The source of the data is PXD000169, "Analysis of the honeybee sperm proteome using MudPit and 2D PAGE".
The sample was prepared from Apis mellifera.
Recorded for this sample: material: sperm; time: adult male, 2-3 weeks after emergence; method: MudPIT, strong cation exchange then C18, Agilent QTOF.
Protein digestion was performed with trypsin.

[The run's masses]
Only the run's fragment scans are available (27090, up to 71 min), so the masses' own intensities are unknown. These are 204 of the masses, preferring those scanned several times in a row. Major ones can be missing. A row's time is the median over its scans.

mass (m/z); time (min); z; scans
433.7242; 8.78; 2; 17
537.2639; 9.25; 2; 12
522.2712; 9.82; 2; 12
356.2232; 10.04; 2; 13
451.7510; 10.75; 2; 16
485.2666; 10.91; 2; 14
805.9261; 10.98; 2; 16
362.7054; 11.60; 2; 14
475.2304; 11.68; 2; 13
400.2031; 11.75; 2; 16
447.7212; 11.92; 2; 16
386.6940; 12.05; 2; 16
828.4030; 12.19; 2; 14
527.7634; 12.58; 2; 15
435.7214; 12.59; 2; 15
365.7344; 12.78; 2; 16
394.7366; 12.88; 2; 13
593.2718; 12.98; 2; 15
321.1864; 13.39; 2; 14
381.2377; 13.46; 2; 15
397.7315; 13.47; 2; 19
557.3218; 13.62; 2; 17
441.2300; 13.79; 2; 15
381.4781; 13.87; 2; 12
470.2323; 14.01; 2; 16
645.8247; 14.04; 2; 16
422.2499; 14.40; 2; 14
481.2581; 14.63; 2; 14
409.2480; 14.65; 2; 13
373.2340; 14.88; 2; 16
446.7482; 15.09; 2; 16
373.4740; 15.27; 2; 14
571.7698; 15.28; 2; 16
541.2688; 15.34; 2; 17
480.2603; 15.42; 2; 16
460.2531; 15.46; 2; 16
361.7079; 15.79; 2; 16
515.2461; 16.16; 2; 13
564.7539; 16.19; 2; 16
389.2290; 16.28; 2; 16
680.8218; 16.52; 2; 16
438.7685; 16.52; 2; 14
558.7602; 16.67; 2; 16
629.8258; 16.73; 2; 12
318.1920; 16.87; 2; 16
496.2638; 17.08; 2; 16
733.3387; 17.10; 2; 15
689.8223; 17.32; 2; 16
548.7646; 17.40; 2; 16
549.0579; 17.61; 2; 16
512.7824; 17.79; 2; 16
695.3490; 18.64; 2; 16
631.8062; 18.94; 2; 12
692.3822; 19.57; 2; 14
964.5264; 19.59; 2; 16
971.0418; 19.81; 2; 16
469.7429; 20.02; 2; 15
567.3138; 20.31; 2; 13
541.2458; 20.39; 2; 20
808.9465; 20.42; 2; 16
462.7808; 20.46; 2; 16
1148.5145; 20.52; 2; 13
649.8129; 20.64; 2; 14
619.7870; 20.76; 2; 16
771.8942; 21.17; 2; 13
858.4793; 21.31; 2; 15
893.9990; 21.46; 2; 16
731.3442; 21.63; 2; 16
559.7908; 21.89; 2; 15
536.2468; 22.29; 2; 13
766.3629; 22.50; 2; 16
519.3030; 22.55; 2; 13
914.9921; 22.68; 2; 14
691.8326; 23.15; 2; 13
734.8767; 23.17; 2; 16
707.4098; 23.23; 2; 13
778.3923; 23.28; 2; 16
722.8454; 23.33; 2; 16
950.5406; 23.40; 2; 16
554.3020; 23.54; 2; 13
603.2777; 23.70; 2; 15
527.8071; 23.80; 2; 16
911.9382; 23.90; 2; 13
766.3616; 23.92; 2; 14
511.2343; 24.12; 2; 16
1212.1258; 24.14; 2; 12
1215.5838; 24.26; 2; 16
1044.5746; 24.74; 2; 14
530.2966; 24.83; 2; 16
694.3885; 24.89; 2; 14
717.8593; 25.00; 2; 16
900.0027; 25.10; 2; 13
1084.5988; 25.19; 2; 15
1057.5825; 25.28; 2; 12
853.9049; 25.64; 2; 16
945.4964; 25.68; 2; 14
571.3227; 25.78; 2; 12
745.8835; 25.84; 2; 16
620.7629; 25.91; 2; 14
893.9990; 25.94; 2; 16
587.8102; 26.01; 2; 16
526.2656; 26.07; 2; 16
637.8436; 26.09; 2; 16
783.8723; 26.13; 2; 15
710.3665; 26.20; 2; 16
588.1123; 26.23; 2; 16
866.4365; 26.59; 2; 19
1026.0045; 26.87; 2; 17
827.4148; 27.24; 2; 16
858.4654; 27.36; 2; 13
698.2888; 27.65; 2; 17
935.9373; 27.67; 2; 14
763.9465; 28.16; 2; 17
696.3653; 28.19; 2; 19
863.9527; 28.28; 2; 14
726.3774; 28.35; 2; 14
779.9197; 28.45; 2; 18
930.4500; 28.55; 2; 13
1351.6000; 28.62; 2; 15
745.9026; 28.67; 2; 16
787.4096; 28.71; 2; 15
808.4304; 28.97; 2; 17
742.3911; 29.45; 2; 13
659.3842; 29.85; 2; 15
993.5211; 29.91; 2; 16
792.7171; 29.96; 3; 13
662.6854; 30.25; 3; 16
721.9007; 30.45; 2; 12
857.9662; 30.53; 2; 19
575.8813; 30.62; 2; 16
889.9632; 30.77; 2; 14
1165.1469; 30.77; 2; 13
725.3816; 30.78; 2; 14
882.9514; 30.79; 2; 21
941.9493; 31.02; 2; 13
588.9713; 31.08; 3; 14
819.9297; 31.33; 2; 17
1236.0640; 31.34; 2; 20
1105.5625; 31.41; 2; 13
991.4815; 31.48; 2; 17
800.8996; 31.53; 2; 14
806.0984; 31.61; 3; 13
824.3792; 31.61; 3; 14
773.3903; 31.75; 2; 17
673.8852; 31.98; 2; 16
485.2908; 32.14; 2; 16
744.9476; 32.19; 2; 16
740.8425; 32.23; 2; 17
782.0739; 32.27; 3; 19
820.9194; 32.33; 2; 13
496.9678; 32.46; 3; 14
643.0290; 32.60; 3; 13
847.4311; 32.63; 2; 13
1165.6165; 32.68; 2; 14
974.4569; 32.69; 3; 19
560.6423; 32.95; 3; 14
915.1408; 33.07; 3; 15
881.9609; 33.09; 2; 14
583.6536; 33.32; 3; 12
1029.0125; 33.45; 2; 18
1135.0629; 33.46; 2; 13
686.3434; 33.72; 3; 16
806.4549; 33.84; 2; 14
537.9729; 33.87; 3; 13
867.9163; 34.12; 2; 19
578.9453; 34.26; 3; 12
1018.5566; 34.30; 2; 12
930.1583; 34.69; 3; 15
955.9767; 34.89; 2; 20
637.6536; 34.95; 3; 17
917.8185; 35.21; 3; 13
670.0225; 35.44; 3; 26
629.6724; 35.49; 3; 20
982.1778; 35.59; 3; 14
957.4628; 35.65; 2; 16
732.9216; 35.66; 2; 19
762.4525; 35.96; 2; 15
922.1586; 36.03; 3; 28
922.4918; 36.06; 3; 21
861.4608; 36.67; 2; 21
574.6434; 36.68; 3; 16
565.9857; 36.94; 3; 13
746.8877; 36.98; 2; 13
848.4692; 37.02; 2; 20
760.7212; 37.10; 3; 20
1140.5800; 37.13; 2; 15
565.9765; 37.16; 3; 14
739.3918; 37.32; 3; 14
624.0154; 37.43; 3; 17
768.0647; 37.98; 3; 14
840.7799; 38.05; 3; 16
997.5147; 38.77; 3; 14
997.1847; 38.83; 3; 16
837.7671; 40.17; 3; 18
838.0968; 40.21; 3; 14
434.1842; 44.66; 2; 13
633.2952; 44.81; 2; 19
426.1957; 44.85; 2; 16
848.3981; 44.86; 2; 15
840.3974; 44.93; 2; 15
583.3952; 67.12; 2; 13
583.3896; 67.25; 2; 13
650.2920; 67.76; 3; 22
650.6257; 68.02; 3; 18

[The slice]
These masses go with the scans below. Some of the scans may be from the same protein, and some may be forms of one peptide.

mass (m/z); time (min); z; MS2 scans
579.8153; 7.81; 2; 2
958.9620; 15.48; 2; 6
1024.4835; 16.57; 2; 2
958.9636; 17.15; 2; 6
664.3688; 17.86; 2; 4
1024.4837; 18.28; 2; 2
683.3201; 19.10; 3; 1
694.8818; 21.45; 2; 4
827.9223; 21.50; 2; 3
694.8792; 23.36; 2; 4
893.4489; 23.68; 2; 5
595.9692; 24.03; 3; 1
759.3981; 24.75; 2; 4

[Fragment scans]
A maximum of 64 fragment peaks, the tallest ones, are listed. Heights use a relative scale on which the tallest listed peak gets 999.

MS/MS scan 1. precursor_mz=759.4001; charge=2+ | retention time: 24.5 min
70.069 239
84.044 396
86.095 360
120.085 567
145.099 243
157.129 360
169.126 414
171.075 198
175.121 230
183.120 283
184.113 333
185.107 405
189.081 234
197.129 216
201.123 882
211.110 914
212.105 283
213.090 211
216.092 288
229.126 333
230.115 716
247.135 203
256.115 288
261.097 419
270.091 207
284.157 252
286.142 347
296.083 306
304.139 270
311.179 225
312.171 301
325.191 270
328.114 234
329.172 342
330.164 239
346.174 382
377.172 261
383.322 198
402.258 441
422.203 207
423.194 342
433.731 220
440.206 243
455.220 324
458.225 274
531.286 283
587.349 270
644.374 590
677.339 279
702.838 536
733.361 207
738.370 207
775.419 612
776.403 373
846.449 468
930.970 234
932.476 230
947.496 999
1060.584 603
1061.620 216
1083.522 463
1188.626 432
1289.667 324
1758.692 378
Putative peptide: EVTQLTAMLEQVR, high
Annotated peaks: y1 175.121, y3 402.258, y4 531.286, y5 644.374, y6 775.419, y7 846.449, y8 947.496, y9 1060.584, y10 1188.626, y11 1289.667, b2 229.126, b3 330.164, b4 458.225, b2-H2O 211.110, b4-H2O 440.206, a2 201.123, immonium E-H2O 84.044, immonium L/I 86.095

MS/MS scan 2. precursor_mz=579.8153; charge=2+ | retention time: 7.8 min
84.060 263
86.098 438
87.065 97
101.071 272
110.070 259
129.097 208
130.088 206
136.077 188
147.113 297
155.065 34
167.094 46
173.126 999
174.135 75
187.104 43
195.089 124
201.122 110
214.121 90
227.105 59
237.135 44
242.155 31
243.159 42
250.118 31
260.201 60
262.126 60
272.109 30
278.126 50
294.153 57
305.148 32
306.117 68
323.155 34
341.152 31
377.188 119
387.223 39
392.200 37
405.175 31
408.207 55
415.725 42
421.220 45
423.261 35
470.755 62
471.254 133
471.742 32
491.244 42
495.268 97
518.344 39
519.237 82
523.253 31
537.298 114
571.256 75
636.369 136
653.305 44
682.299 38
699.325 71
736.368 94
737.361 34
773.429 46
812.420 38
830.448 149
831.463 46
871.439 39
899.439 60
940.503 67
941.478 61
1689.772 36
Putative peptide: SLQGHVNYLK, high
Annotated peaks: y1 147.113, y2 260.201, y3 423.261, y4 537.298, y5 636.369, y6 773.429, y6^2 387.223, y7 830.448, y7^2 415.725, b2 201.122, b5 523.253, b5^2 262.126, b7 736.368, b8 899.439, y1-NH3 130.088, y8-NH3 941.478, y8-NH3^2 471.254, a2 173.126, a5 495.268, a8 871.439, internal-GH-CO 167.094, internal-GH 195.089, internal-VN 214.121, internal-HV 237.135, internal-GHV 294.153, immonium L/I 86.098, immonium Q 101.071, immonium H 110.070, immonium Y 136.077, b7 13C 737.361, y7 13C 831.463

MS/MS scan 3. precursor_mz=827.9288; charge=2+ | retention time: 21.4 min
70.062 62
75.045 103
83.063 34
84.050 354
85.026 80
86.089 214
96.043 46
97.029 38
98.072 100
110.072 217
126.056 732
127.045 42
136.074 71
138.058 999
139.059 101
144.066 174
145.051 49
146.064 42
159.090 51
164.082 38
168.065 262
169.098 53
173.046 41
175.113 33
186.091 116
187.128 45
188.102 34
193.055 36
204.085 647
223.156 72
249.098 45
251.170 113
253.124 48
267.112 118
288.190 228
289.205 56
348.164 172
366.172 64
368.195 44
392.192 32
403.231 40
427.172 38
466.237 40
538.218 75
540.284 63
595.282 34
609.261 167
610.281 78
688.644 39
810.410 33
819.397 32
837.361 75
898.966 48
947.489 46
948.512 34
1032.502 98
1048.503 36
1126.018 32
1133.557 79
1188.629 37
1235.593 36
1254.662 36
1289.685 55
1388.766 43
Against scan 1, this peptide measures about 137.06 Da heavier. Shared peaks include scan 1's y8, y10 and y11. Moved by the same mass: scan 1's b4 to 595.282 (b5 here).
Putative peptide: HEVTQLTAMLEQVR, fairly high
Annotated peaks: y1 175.113, y8 947.489, y10 1188.629, y11 1289.685, y12 1388.766, b2 267.112, b3 366.172, b5 595.282, b2-H2O 249.098, b3-H2O 348.164, b11-H2O 1235.593, prec-NH3^2 819.397, immonium H 110.072

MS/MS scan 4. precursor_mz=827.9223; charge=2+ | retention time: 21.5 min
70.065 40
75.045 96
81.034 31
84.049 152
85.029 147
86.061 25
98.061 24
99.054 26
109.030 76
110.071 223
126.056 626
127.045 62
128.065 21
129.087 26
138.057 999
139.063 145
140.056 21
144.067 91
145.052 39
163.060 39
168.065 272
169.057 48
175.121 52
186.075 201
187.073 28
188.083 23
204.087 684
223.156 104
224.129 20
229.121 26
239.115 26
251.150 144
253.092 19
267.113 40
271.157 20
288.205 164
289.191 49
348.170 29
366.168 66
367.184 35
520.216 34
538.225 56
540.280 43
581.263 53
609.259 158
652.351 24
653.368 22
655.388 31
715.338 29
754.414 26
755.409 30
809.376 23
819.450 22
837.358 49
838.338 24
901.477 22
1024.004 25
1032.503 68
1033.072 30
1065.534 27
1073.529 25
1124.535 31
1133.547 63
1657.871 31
Putative peptide: HEVTQLTAMLEQVR, low; NRYRDISPYDVTR, very low
Annotated peaks (first sequence): y1 175.121, b2 267.113, b3 366.168, b10 1124.535, b3-H2O 348.170, a2 239.115, prec-NH3^2 819.450, immonium H 110.071

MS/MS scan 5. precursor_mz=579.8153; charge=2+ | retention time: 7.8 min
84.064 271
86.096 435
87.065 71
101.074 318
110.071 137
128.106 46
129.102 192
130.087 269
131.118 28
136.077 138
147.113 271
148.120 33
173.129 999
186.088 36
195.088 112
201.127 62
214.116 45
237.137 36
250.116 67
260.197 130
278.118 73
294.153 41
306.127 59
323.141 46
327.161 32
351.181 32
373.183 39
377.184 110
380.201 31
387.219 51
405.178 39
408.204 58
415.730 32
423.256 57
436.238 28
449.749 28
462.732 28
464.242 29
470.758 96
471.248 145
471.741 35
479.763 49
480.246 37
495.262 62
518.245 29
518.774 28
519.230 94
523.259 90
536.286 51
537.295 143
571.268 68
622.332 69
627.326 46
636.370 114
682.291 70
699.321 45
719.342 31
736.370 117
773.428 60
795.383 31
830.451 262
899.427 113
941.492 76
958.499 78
The same precursor as scan 2 and at about the same time. Recurring here: scan 2's y2, y3, y4, y5, y6, y6^2, y7 and y7^2.
Putative peptide: SLQGHVNYLK, high
Annotated peaks: y1 147.113, y2 260.197, y3 423.256, y4 537.295, y5 636.370, y6 773.428, y6^2 387.219, y7 830.451, y7^2 415.730, y8 958.499, y8^2 479.763, y9^2 536.286, b2 201.127, b5 523.259, b6 622.332, b7 736.370, b8 899.427, y1-H2O 129.102, y1-NH3 130.087, y8-NH3 941.492, y8-NH3^2 471.248, b7-NH3 719.342, a2 173.129, a5 495.262, internal-QG 186.088, internal-GH 195.088, internal-VN 214.116, internal-HV 237.137, internal-NY-CO 250.116, internal-NY 278.118, internal-GHV 294.153, internal-QGH 323.141, internal-HVN 351.181, internal-VNY 377.184, internal-GHVN 408.204, immonium L/I 86.096, immonium Q 101.074, immonium H 110.071, immonium Y 136.077

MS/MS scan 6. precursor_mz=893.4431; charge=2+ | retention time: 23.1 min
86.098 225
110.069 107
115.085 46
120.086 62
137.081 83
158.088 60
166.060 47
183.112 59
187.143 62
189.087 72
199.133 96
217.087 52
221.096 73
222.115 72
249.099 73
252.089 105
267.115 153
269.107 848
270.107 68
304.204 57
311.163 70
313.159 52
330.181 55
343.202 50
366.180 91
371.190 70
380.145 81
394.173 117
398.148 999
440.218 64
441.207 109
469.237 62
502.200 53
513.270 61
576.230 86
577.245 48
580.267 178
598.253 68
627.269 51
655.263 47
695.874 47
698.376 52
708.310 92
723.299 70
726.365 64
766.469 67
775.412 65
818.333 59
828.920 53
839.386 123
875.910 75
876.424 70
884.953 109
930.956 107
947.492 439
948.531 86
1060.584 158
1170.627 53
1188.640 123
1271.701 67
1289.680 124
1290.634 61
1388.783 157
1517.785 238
Against scan 3, the neutral mass is about 131.03 Da heavier. The peaks in common include that scan's y8, y10, y11 and y12. Moved by the same mass: scan 3's b2 to 398.148 (b3 here).
Putative peptide: MHEVTQLTAMLEQVR, fairly high
Annotated peaks: y6 775.412, y8 947.492, y9 1060.584, y10 1188.640, y11 1289.680, y12 1388.783, y13 1517.785, b2 269.107, b3 398.148, b5 598.253, b7 839.386, y1-NH3 158.088, y4-H2O 513.270, y10-H2O 1170.627, y11-H2O 1271.701, b3-H2O 380.145, b5-H2O 580.267, b6-H2O 708.310, prec-NH3^2 884.953, internal-TQL 343.202, internal-HEV 366.180, internal-LEQ 371.190, immonium L/I 86.098, immonium H 110.069, b2 13C 270.107

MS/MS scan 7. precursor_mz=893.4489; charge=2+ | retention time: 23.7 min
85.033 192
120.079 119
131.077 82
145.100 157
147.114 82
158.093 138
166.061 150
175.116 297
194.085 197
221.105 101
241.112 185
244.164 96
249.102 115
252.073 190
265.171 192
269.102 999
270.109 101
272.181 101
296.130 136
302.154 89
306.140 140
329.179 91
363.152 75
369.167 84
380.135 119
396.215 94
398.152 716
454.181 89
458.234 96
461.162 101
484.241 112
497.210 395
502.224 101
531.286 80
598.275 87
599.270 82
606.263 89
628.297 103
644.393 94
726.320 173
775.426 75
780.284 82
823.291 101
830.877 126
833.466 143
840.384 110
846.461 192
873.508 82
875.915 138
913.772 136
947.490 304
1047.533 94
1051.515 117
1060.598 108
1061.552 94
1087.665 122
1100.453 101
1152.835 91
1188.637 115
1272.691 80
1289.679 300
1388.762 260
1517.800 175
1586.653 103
Same precursor as scan 6. Recurring here: that scan's b3, y6, y8, y9, y10, y11, y12 and y13.
Putative peptide: MHEVTQLTAMLEQVR, high
Annotated peaks: y1 175.116, y4 531.286, y5 644.393, y6 775.426, y7 846.461, y8 947.490, y9 1060.598, y10 1188.637, y11 1289.679, y12 1388.762, y13 1517.800, b2 269.102, b3 398.152, b4 497.210, b5 598.275, b6 726.320, b11^2 628.297, y1-NH3 158.093, y11-NH3 1272.691, b3-H2O 380.135, a2 241.112, internal-VTQ 329.179, b2 13C 270.109

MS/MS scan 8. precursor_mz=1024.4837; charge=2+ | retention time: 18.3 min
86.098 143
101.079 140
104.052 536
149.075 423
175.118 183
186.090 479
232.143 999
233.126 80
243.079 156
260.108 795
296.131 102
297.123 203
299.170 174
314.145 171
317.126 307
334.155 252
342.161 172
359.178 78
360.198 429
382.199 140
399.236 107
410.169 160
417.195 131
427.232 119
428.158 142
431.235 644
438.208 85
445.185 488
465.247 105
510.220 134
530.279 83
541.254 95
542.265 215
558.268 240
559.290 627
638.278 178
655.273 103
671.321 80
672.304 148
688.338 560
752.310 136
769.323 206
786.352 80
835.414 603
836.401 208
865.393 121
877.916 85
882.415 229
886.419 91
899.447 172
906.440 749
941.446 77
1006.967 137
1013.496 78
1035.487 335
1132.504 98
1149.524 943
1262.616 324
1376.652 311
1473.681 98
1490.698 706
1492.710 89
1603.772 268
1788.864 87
Putative peptide: MQGQINNLNEAFEQAQGR, high
Annotated peaks: y1 175.118, y2 232.143, y3 360.198, y4 431.235, y5 559.290, y6 688.338, y7 835.414, y8 906.440, y9 1035.487, y10 1149.524, y11 1262.616, y12 1376.652, y13 1490.698, y14 1603.772, y16 1788.864, b2 260.108, b3 317.126, b4 445.185, b5 558.268, b6 672.304, b7 786.352, b8 899.447, b9 1013.496, y5-NH3 542.265, y6-NH3 671.321, y10-NH3 1132.504, y13-NH3 1473.681, y16-NH3^2 886.419, b2-NH3 243.079, b4-NH3 428.158, b5-NH3 541.254, b6-NH3 655.273, b7-NH3 769.323, b8-NH3 882.415, a4 417.195, a5 530.279, internal-QG 186.090, internal-GQI 299.170, internal-QGQ 314.145, internal-QGQI 427.232, immonium L/I 86.098, immonium M 104.052

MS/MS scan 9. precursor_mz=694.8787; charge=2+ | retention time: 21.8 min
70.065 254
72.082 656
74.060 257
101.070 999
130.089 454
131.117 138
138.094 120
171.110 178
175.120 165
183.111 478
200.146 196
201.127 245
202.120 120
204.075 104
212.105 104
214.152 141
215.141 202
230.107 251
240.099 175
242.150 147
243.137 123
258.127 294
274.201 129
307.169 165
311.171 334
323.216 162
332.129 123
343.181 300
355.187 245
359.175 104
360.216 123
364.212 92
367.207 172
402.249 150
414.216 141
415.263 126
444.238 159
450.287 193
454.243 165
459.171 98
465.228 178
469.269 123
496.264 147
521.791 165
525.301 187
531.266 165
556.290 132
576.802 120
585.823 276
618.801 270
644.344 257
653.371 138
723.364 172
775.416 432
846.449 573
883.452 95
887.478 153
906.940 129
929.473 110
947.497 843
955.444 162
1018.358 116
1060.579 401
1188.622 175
Relative to scan 1, this peptide measures about 129.04 Da lighter. Recurring here: that scan's y1, y3, y6, y7, y8, y9 and y10. Shifted by that mass: scan 1's b3 to 201.127 (b2 here).
Putative peptide: VTQLTAMLEQVR, high
Annotated peaks: y1 175.120, y3 402.249, y6 775.416, y7 846.449, y8 947.497, y9 1060.579, y10 1188.622, b2 201.127, y8-H2O 929.473, y9-H2O^2 521.791, y10-H2O^2 585.823, b2-H2O 183.111, b3-H2O 311.171, b5-H2O 525.301, immonium V 72.082, immonium T 74.060, immonium Q 101.070

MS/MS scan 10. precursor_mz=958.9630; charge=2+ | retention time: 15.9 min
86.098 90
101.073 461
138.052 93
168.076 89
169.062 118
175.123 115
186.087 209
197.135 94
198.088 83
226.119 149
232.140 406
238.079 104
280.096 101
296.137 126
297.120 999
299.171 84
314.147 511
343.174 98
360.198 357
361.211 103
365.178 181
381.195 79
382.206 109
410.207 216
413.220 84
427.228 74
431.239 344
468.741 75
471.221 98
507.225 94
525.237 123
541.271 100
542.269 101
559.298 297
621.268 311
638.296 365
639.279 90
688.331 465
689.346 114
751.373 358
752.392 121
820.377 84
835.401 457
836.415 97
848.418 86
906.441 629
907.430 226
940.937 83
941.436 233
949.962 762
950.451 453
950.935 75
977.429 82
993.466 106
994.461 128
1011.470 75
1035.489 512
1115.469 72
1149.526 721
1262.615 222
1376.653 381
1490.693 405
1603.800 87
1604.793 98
Compared with scan 8, the neutral mass is about 131.04 Da lighter. Recurring here: that scan's y7, y8, y9, y10, y11, y12, y13 and y14. Shifted by that mass: that scan's b3 to 186.087 (b2 here), b4 to 314.147 (b3 here), b5 to 427.228 (b4 here), b6 to 541.271 (b5 here).
Putative peptide: QGQINNLNEAFEQAQGR, high
Annotated peaks: y1 175.123, y2 232.140, y3 360.198, y4 431.239, y5 559.298, y6 688.331, y7 835.401, y8 906.441, y9 1035.489, y10 1149.526, y11 1262.615, y12 1376.653, y13 1490.693, y14 1603.800, b2 186.087, b3 314.147, b4 427.228, b5 541.271, b9 1011.470, y3-NH3 343.174, y4-H2O 413.220, y5-NH3 542.269, b2-H2O 168.076, b2-NH3 169.062, b3-H2O 296.137, b3-NH3 297.120, b4-NH3 410.207, b6-NH3 638.296, b7-NH3 751.373, b9-H2O 993.466, b9-NH3 994.461, a1 101.073, prec-H2O^2 949.962, prec-NH3^2 950.451, internal-GQI 299.171, internal-NLNE 471.221, immonium L/I 86.098, y6 13C 689.346, y7 13C 836.415, y8 13C 907.430, y14 13C 1604.793

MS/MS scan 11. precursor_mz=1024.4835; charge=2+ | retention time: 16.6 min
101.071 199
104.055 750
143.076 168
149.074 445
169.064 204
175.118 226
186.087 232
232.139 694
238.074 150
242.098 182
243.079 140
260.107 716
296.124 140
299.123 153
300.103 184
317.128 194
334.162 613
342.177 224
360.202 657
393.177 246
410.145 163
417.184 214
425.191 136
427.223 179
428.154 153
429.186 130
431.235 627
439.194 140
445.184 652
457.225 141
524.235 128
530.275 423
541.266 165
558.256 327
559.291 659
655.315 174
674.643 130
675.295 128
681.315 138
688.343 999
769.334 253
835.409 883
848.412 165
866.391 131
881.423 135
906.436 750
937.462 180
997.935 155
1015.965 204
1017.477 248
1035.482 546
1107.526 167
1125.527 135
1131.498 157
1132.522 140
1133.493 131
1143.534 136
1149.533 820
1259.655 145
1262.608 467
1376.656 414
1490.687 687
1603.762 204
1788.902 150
The same precursor as scan 8, but 2 min earlier. The peaks in common include that scan's y8, y9, y10, y11, y12, y13, y14 and y16.
Putative peptide: MQGQINNLNEAFEQAQGR, high
Annotated peaks: y1 175.118, y2 232.139, y3 360.202, y4 431.235, y5 559.291, y6 688.343, y7 835.409, y8 906.436, y9 1035.482, y10 1149.533, y11 1262.608, y12 1376.656, y13 1490.687, y14 1603.762, y16 1788.902, b2 260.107, b3 317.128, b4 445.184, b5 558.256, y9-H2O 1017.477, y10-H2O 1131.498, y10-NH3 1132.522, b2-H2O 242.098, b2-NH3 243.079, b3-H2O 299.123, b3-NH3 300.103, b4-NH3 428.154, b7-NH3 769.334, b8-H2O 881.423, a4 417.184, a5 530.275, prec-NH3^2 1015.965, internal-QG 186.087, internal-INN 342.177, internal-QGQI 427.223, immonium Q 101.071, immonium M 104.055

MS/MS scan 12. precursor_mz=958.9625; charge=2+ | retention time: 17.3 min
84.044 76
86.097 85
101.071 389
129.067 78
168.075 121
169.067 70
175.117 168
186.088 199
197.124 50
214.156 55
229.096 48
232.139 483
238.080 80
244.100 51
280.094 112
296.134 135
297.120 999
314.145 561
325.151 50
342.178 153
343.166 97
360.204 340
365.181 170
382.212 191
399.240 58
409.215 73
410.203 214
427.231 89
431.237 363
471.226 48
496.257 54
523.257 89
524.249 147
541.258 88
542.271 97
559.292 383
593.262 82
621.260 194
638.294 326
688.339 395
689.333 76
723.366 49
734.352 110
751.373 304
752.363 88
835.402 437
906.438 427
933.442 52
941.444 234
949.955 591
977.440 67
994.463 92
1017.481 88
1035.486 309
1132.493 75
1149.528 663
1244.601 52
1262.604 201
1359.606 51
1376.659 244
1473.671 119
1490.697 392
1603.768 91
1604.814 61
Same precursor as scan 10. Recurring here: scan 10's y7, y8, y9, y10, y11, y12, y13 and y14.
Putative peptide: QGQINNLNEAFEQAQGR, high
Annotated peaks: y1 175.117, y2 232.139, y3 360.204, y4 431.237, y5 559.292, y6 688.339, y7 835.402, y8 906.438, y9 1035.486, y10 1149.528, y11 1262.604, y12 1376.659, y13 1490.697, y14 1603.768, b2 186.088, b3 314.145, b4 427.231, b5 541.258, y3-NH3 343.166, y5-NH3 542.271, y9-H2O 1017.481, y10-NH3 1132.493, y11-H2O 1244.601, y12-NH3 1359.606, y13-NH3 1473.671, b2-H2O 168.075, b3-H2O 296.134, b3-NH3 297.120, b4-H2O 409.215, b4-NH3 410.203, b5-H2O 523.257, b5-NH3 524.249, b6-NH3 638.294, b7-NH3 751.373, b9-NH3 994.463, a1 101.071, a4 399.240, prec-H2O^2 949.955, internal-NN 229.096, internal-INN 342.178, internal-NLNE 471.226, immonium E-H2O 84.044, immonium L/I 86.097, y6 13C 689.333

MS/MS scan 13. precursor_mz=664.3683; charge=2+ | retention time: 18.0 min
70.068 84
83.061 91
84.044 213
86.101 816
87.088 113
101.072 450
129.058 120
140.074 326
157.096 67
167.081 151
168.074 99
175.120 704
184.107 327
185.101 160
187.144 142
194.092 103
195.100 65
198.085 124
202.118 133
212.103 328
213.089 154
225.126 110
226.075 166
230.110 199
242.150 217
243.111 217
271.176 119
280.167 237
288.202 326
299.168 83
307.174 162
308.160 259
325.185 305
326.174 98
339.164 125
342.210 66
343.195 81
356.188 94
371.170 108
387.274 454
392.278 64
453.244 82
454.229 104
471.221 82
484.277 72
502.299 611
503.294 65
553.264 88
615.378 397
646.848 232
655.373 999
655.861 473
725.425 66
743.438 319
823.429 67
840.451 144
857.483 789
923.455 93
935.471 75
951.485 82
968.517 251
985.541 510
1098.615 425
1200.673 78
Putative peptide: QTLQNQLDVLR, high
Annotated peaks: y1 175.120, y2 288.202, y3 387.274, y4 502.299, y5 615.378, y6 743.438, y7 857.483, y8 985.541, y9 1098.615, b2 230.110, b3 343.195, y2-NH3 271.176, y4-H2O 484.277, y6-H2O 725.425, y7-NH3 840.451, y8-NH3 968.517, b2-H2O 212.103, b2-NH3 213.089, b3-H2O 325.185, b3-NH3 326.174, b4-H2O 453.244, b4-NH3 454.229, b8-H2O 923.455, a1 101.072, a2 202.118, prec-H2O^2 655.373, prec-NH3^2 655.861, internal-LQ 242.150, internal-QN 243.111, internal-LQN 356.188, internal-QNQ 371.170, internal-NQLD 471.221, immonium Q-NH3 84.044, y4 13C 503.294

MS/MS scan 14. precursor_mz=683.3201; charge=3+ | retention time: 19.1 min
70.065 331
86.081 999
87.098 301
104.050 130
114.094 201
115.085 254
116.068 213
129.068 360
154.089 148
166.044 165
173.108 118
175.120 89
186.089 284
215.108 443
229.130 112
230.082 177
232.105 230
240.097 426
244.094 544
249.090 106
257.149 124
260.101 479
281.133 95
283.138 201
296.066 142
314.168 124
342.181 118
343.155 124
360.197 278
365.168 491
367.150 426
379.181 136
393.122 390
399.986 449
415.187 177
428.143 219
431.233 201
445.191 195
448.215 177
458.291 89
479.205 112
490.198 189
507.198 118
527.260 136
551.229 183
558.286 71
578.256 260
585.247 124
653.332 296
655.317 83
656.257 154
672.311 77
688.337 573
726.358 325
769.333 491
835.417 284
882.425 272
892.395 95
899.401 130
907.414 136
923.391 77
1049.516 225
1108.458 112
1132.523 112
The same neutral mass as scan 11, at another charge, but 3 min later. Shared peaks include scan 11's b2, b4, y1, y3, y4, y6 and y7.
Putative peptide: MQGQINNLNEAFEQAQGR, high
Annotated peaks: y1 175.120, y3 360.197, y4 431.233, y6 688.337, y7 835.417, b2 260.101, b4 445.191, b5 558.286, b6 672.311, y2-NH3 215.108, y10-NH3 1132.523, b4-NH3 428.143, b7-NH3 769.333, b8-NH3 882.425, a2 232.105, internal-INN 342.181, immonium M 104.050

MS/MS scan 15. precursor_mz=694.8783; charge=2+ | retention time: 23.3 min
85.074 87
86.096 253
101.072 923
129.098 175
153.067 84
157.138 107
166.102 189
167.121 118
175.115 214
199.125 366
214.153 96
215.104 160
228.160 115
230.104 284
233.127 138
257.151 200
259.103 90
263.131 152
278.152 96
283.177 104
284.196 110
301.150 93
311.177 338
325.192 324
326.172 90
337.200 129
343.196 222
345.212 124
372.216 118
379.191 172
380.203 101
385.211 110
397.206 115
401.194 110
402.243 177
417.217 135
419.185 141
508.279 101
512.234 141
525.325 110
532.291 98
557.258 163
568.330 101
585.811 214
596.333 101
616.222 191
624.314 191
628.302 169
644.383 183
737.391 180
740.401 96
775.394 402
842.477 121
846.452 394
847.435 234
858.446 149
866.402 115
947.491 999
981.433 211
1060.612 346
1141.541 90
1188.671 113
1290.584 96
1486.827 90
Same precursor as scan 9, but 2 min later. Recurring here: scan 9's y1, y3, y7 and y8.
Putative peptide: VTQLTAMLEQVR, high
Annotated peaks: y1 175.115, y3 402.243, y5 644.383, y6 775.394, y7 846.452, y8 947.491, y9 1060.612, y10 1188.671, b8 858.446, y2-NH3 257.151, y3-NH3 385.211, y6-H2O^2 379.191, y10-H2O^2 585.811, b3-H2O 311.177, b6-H2O 596.333, internal-TQL 343.196, internal-LTAM 417.217, immonium L/I 86.096, immonium Q 101.072

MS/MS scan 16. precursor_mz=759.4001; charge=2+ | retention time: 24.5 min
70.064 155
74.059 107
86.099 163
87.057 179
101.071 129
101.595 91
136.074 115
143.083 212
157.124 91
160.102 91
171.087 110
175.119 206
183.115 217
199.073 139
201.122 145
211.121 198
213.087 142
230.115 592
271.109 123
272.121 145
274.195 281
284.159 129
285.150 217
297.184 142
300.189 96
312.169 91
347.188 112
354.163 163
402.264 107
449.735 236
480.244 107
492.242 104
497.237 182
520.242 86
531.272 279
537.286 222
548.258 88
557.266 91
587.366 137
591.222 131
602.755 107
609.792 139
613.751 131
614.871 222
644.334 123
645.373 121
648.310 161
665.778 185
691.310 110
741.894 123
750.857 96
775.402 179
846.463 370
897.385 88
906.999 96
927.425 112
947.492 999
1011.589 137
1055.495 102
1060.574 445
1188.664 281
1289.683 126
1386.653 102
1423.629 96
The same precursor as scan 1 and at about the same time. Shared peaks include that scan's y1, y6, y7, y8, y9 and y11.
Putative peptide: EVTQLTAMLEQVR, high
Annotated peaks: y1 175.119, y2 274.195, y4 531.272, y6 775.402, y7 846.463, y8 947.492, y9 1060.574, y10 1188.664, y11 1289.683, y11^2 645.373, a2 201.122, immonium T 74.059, immonium Q 101.071

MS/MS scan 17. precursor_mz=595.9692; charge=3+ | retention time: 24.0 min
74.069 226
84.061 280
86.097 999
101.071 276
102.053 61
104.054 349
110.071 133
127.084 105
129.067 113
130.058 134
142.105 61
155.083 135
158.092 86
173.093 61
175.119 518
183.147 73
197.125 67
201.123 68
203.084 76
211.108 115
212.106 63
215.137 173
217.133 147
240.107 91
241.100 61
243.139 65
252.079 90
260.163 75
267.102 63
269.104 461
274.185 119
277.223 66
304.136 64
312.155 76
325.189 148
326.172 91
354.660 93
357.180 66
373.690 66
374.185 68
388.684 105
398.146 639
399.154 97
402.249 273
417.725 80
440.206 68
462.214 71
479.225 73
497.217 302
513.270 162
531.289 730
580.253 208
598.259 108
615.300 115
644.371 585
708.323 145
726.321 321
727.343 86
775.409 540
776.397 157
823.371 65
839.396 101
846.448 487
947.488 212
The same neutral mass as scan 7, in a different charge state and at about the same time. The peaks in common include that scan's b3, b4, b6, y1, y4, y6, y7 and y8.
Putative peptide: MHEVTQLTAMLEQVR, high
Annotated peaks: y1 175.119, y2 274.185, y3 402.249, y4 531.289, y5 644.371, y6 775.409, y7 846.448, y8 947.488, b2 269.104, b3 398.146, b4 497.217, b5 598.259, b6 726.321, b7 839.396, y1-NH3 158.092, y4-H2O 513.270, b4-H2O^2 240.107, b5-H2O 580.253, b6-H2O 708.323, b6-H2O^2 354.660, b8-NH3^2 462.214, internal-TA-H2O 155.083, internal-TA 173.093, internal-LT-H2O 197.125, internal-VT 201.123, internal-AM 203.084, internal-LT 215.137, internal-TAM 304.136, internal-EQV 357.180, immonium L/I 86.097, immonium Q 101.071, immonium E 102.053, immonium M 104.054, immonium H 110.071, b3 13C 399.154

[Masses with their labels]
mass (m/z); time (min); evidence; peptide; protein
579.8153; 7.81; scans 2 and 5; SLQGHVNYLK; Uncharacterized protein LOC726347 (A0A7M7MY95)
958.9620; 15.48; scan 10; QGQINNLNEAFEQAQGR; Uncharacterized protein LOC726347 (A0A7M7MY95)
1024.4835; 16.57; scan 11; MQGQINNLNEAFEQAQGR; Uncharacterized protein LOC726347 (A0A7M7MY95)
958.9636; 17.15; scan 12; QGQINNLNEAFEQAQGR; Uncharacterized protein LOC726347 (A0A7M7MY95)
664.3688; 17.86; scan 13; QTLQNQLDVLR; Uncharacterized protein LOC726347 (A0A7M7MY95)
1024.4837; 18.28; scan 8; MQGQINNLNEAFEQAQGR; Uncharacterized protein LOC726347 (A0A7M7MY95)
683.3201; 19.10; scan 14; MQGQINNLNEAFEQAQGR; Uncharacterized protein LOC726347 (A0A7M7MY95)
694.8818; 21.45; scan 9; VTQLTAMLEQVR; Uncharacterized protein LOC726347 (A0A7M7MY95)
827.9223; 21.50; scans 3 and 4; HEVTQLTAMLEQVR; Uncharacterized protein LOC726347 (A0A7M7MY95)
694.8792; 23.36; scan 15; VTQLTAMLEQVR; Uncharacterized protein LOC726347 (A0A7M7MY95)
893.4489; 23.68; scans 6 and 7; MHEVTQLTAMLEQVR; Uncharacterized protein LOC726347 (A0A7M7MY95)
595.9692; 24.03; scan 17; MHEVTQLTAMLEQVR; Uncharacterized protein LOC726347 (A0A7M7MY95)
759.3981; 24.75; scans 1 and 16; EVTQLTAMLEQVR; Uncharacterized protein LOC726347 (A0A7M7MY95)

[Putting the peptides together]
- Scans 1, 2, 3, 5, 6, 7, 8, 9, 10, 11, 12, 13, 14, 15, 16 and 17: 8 peptides of Uncharacterized protein LOC726347 (LOC726347, A0A7M7MY95). These scans cover residues 974-984, 1040-1054, 1107-1124 and 1127-1136 of its 1169 residues. Scan 4 may belong here too.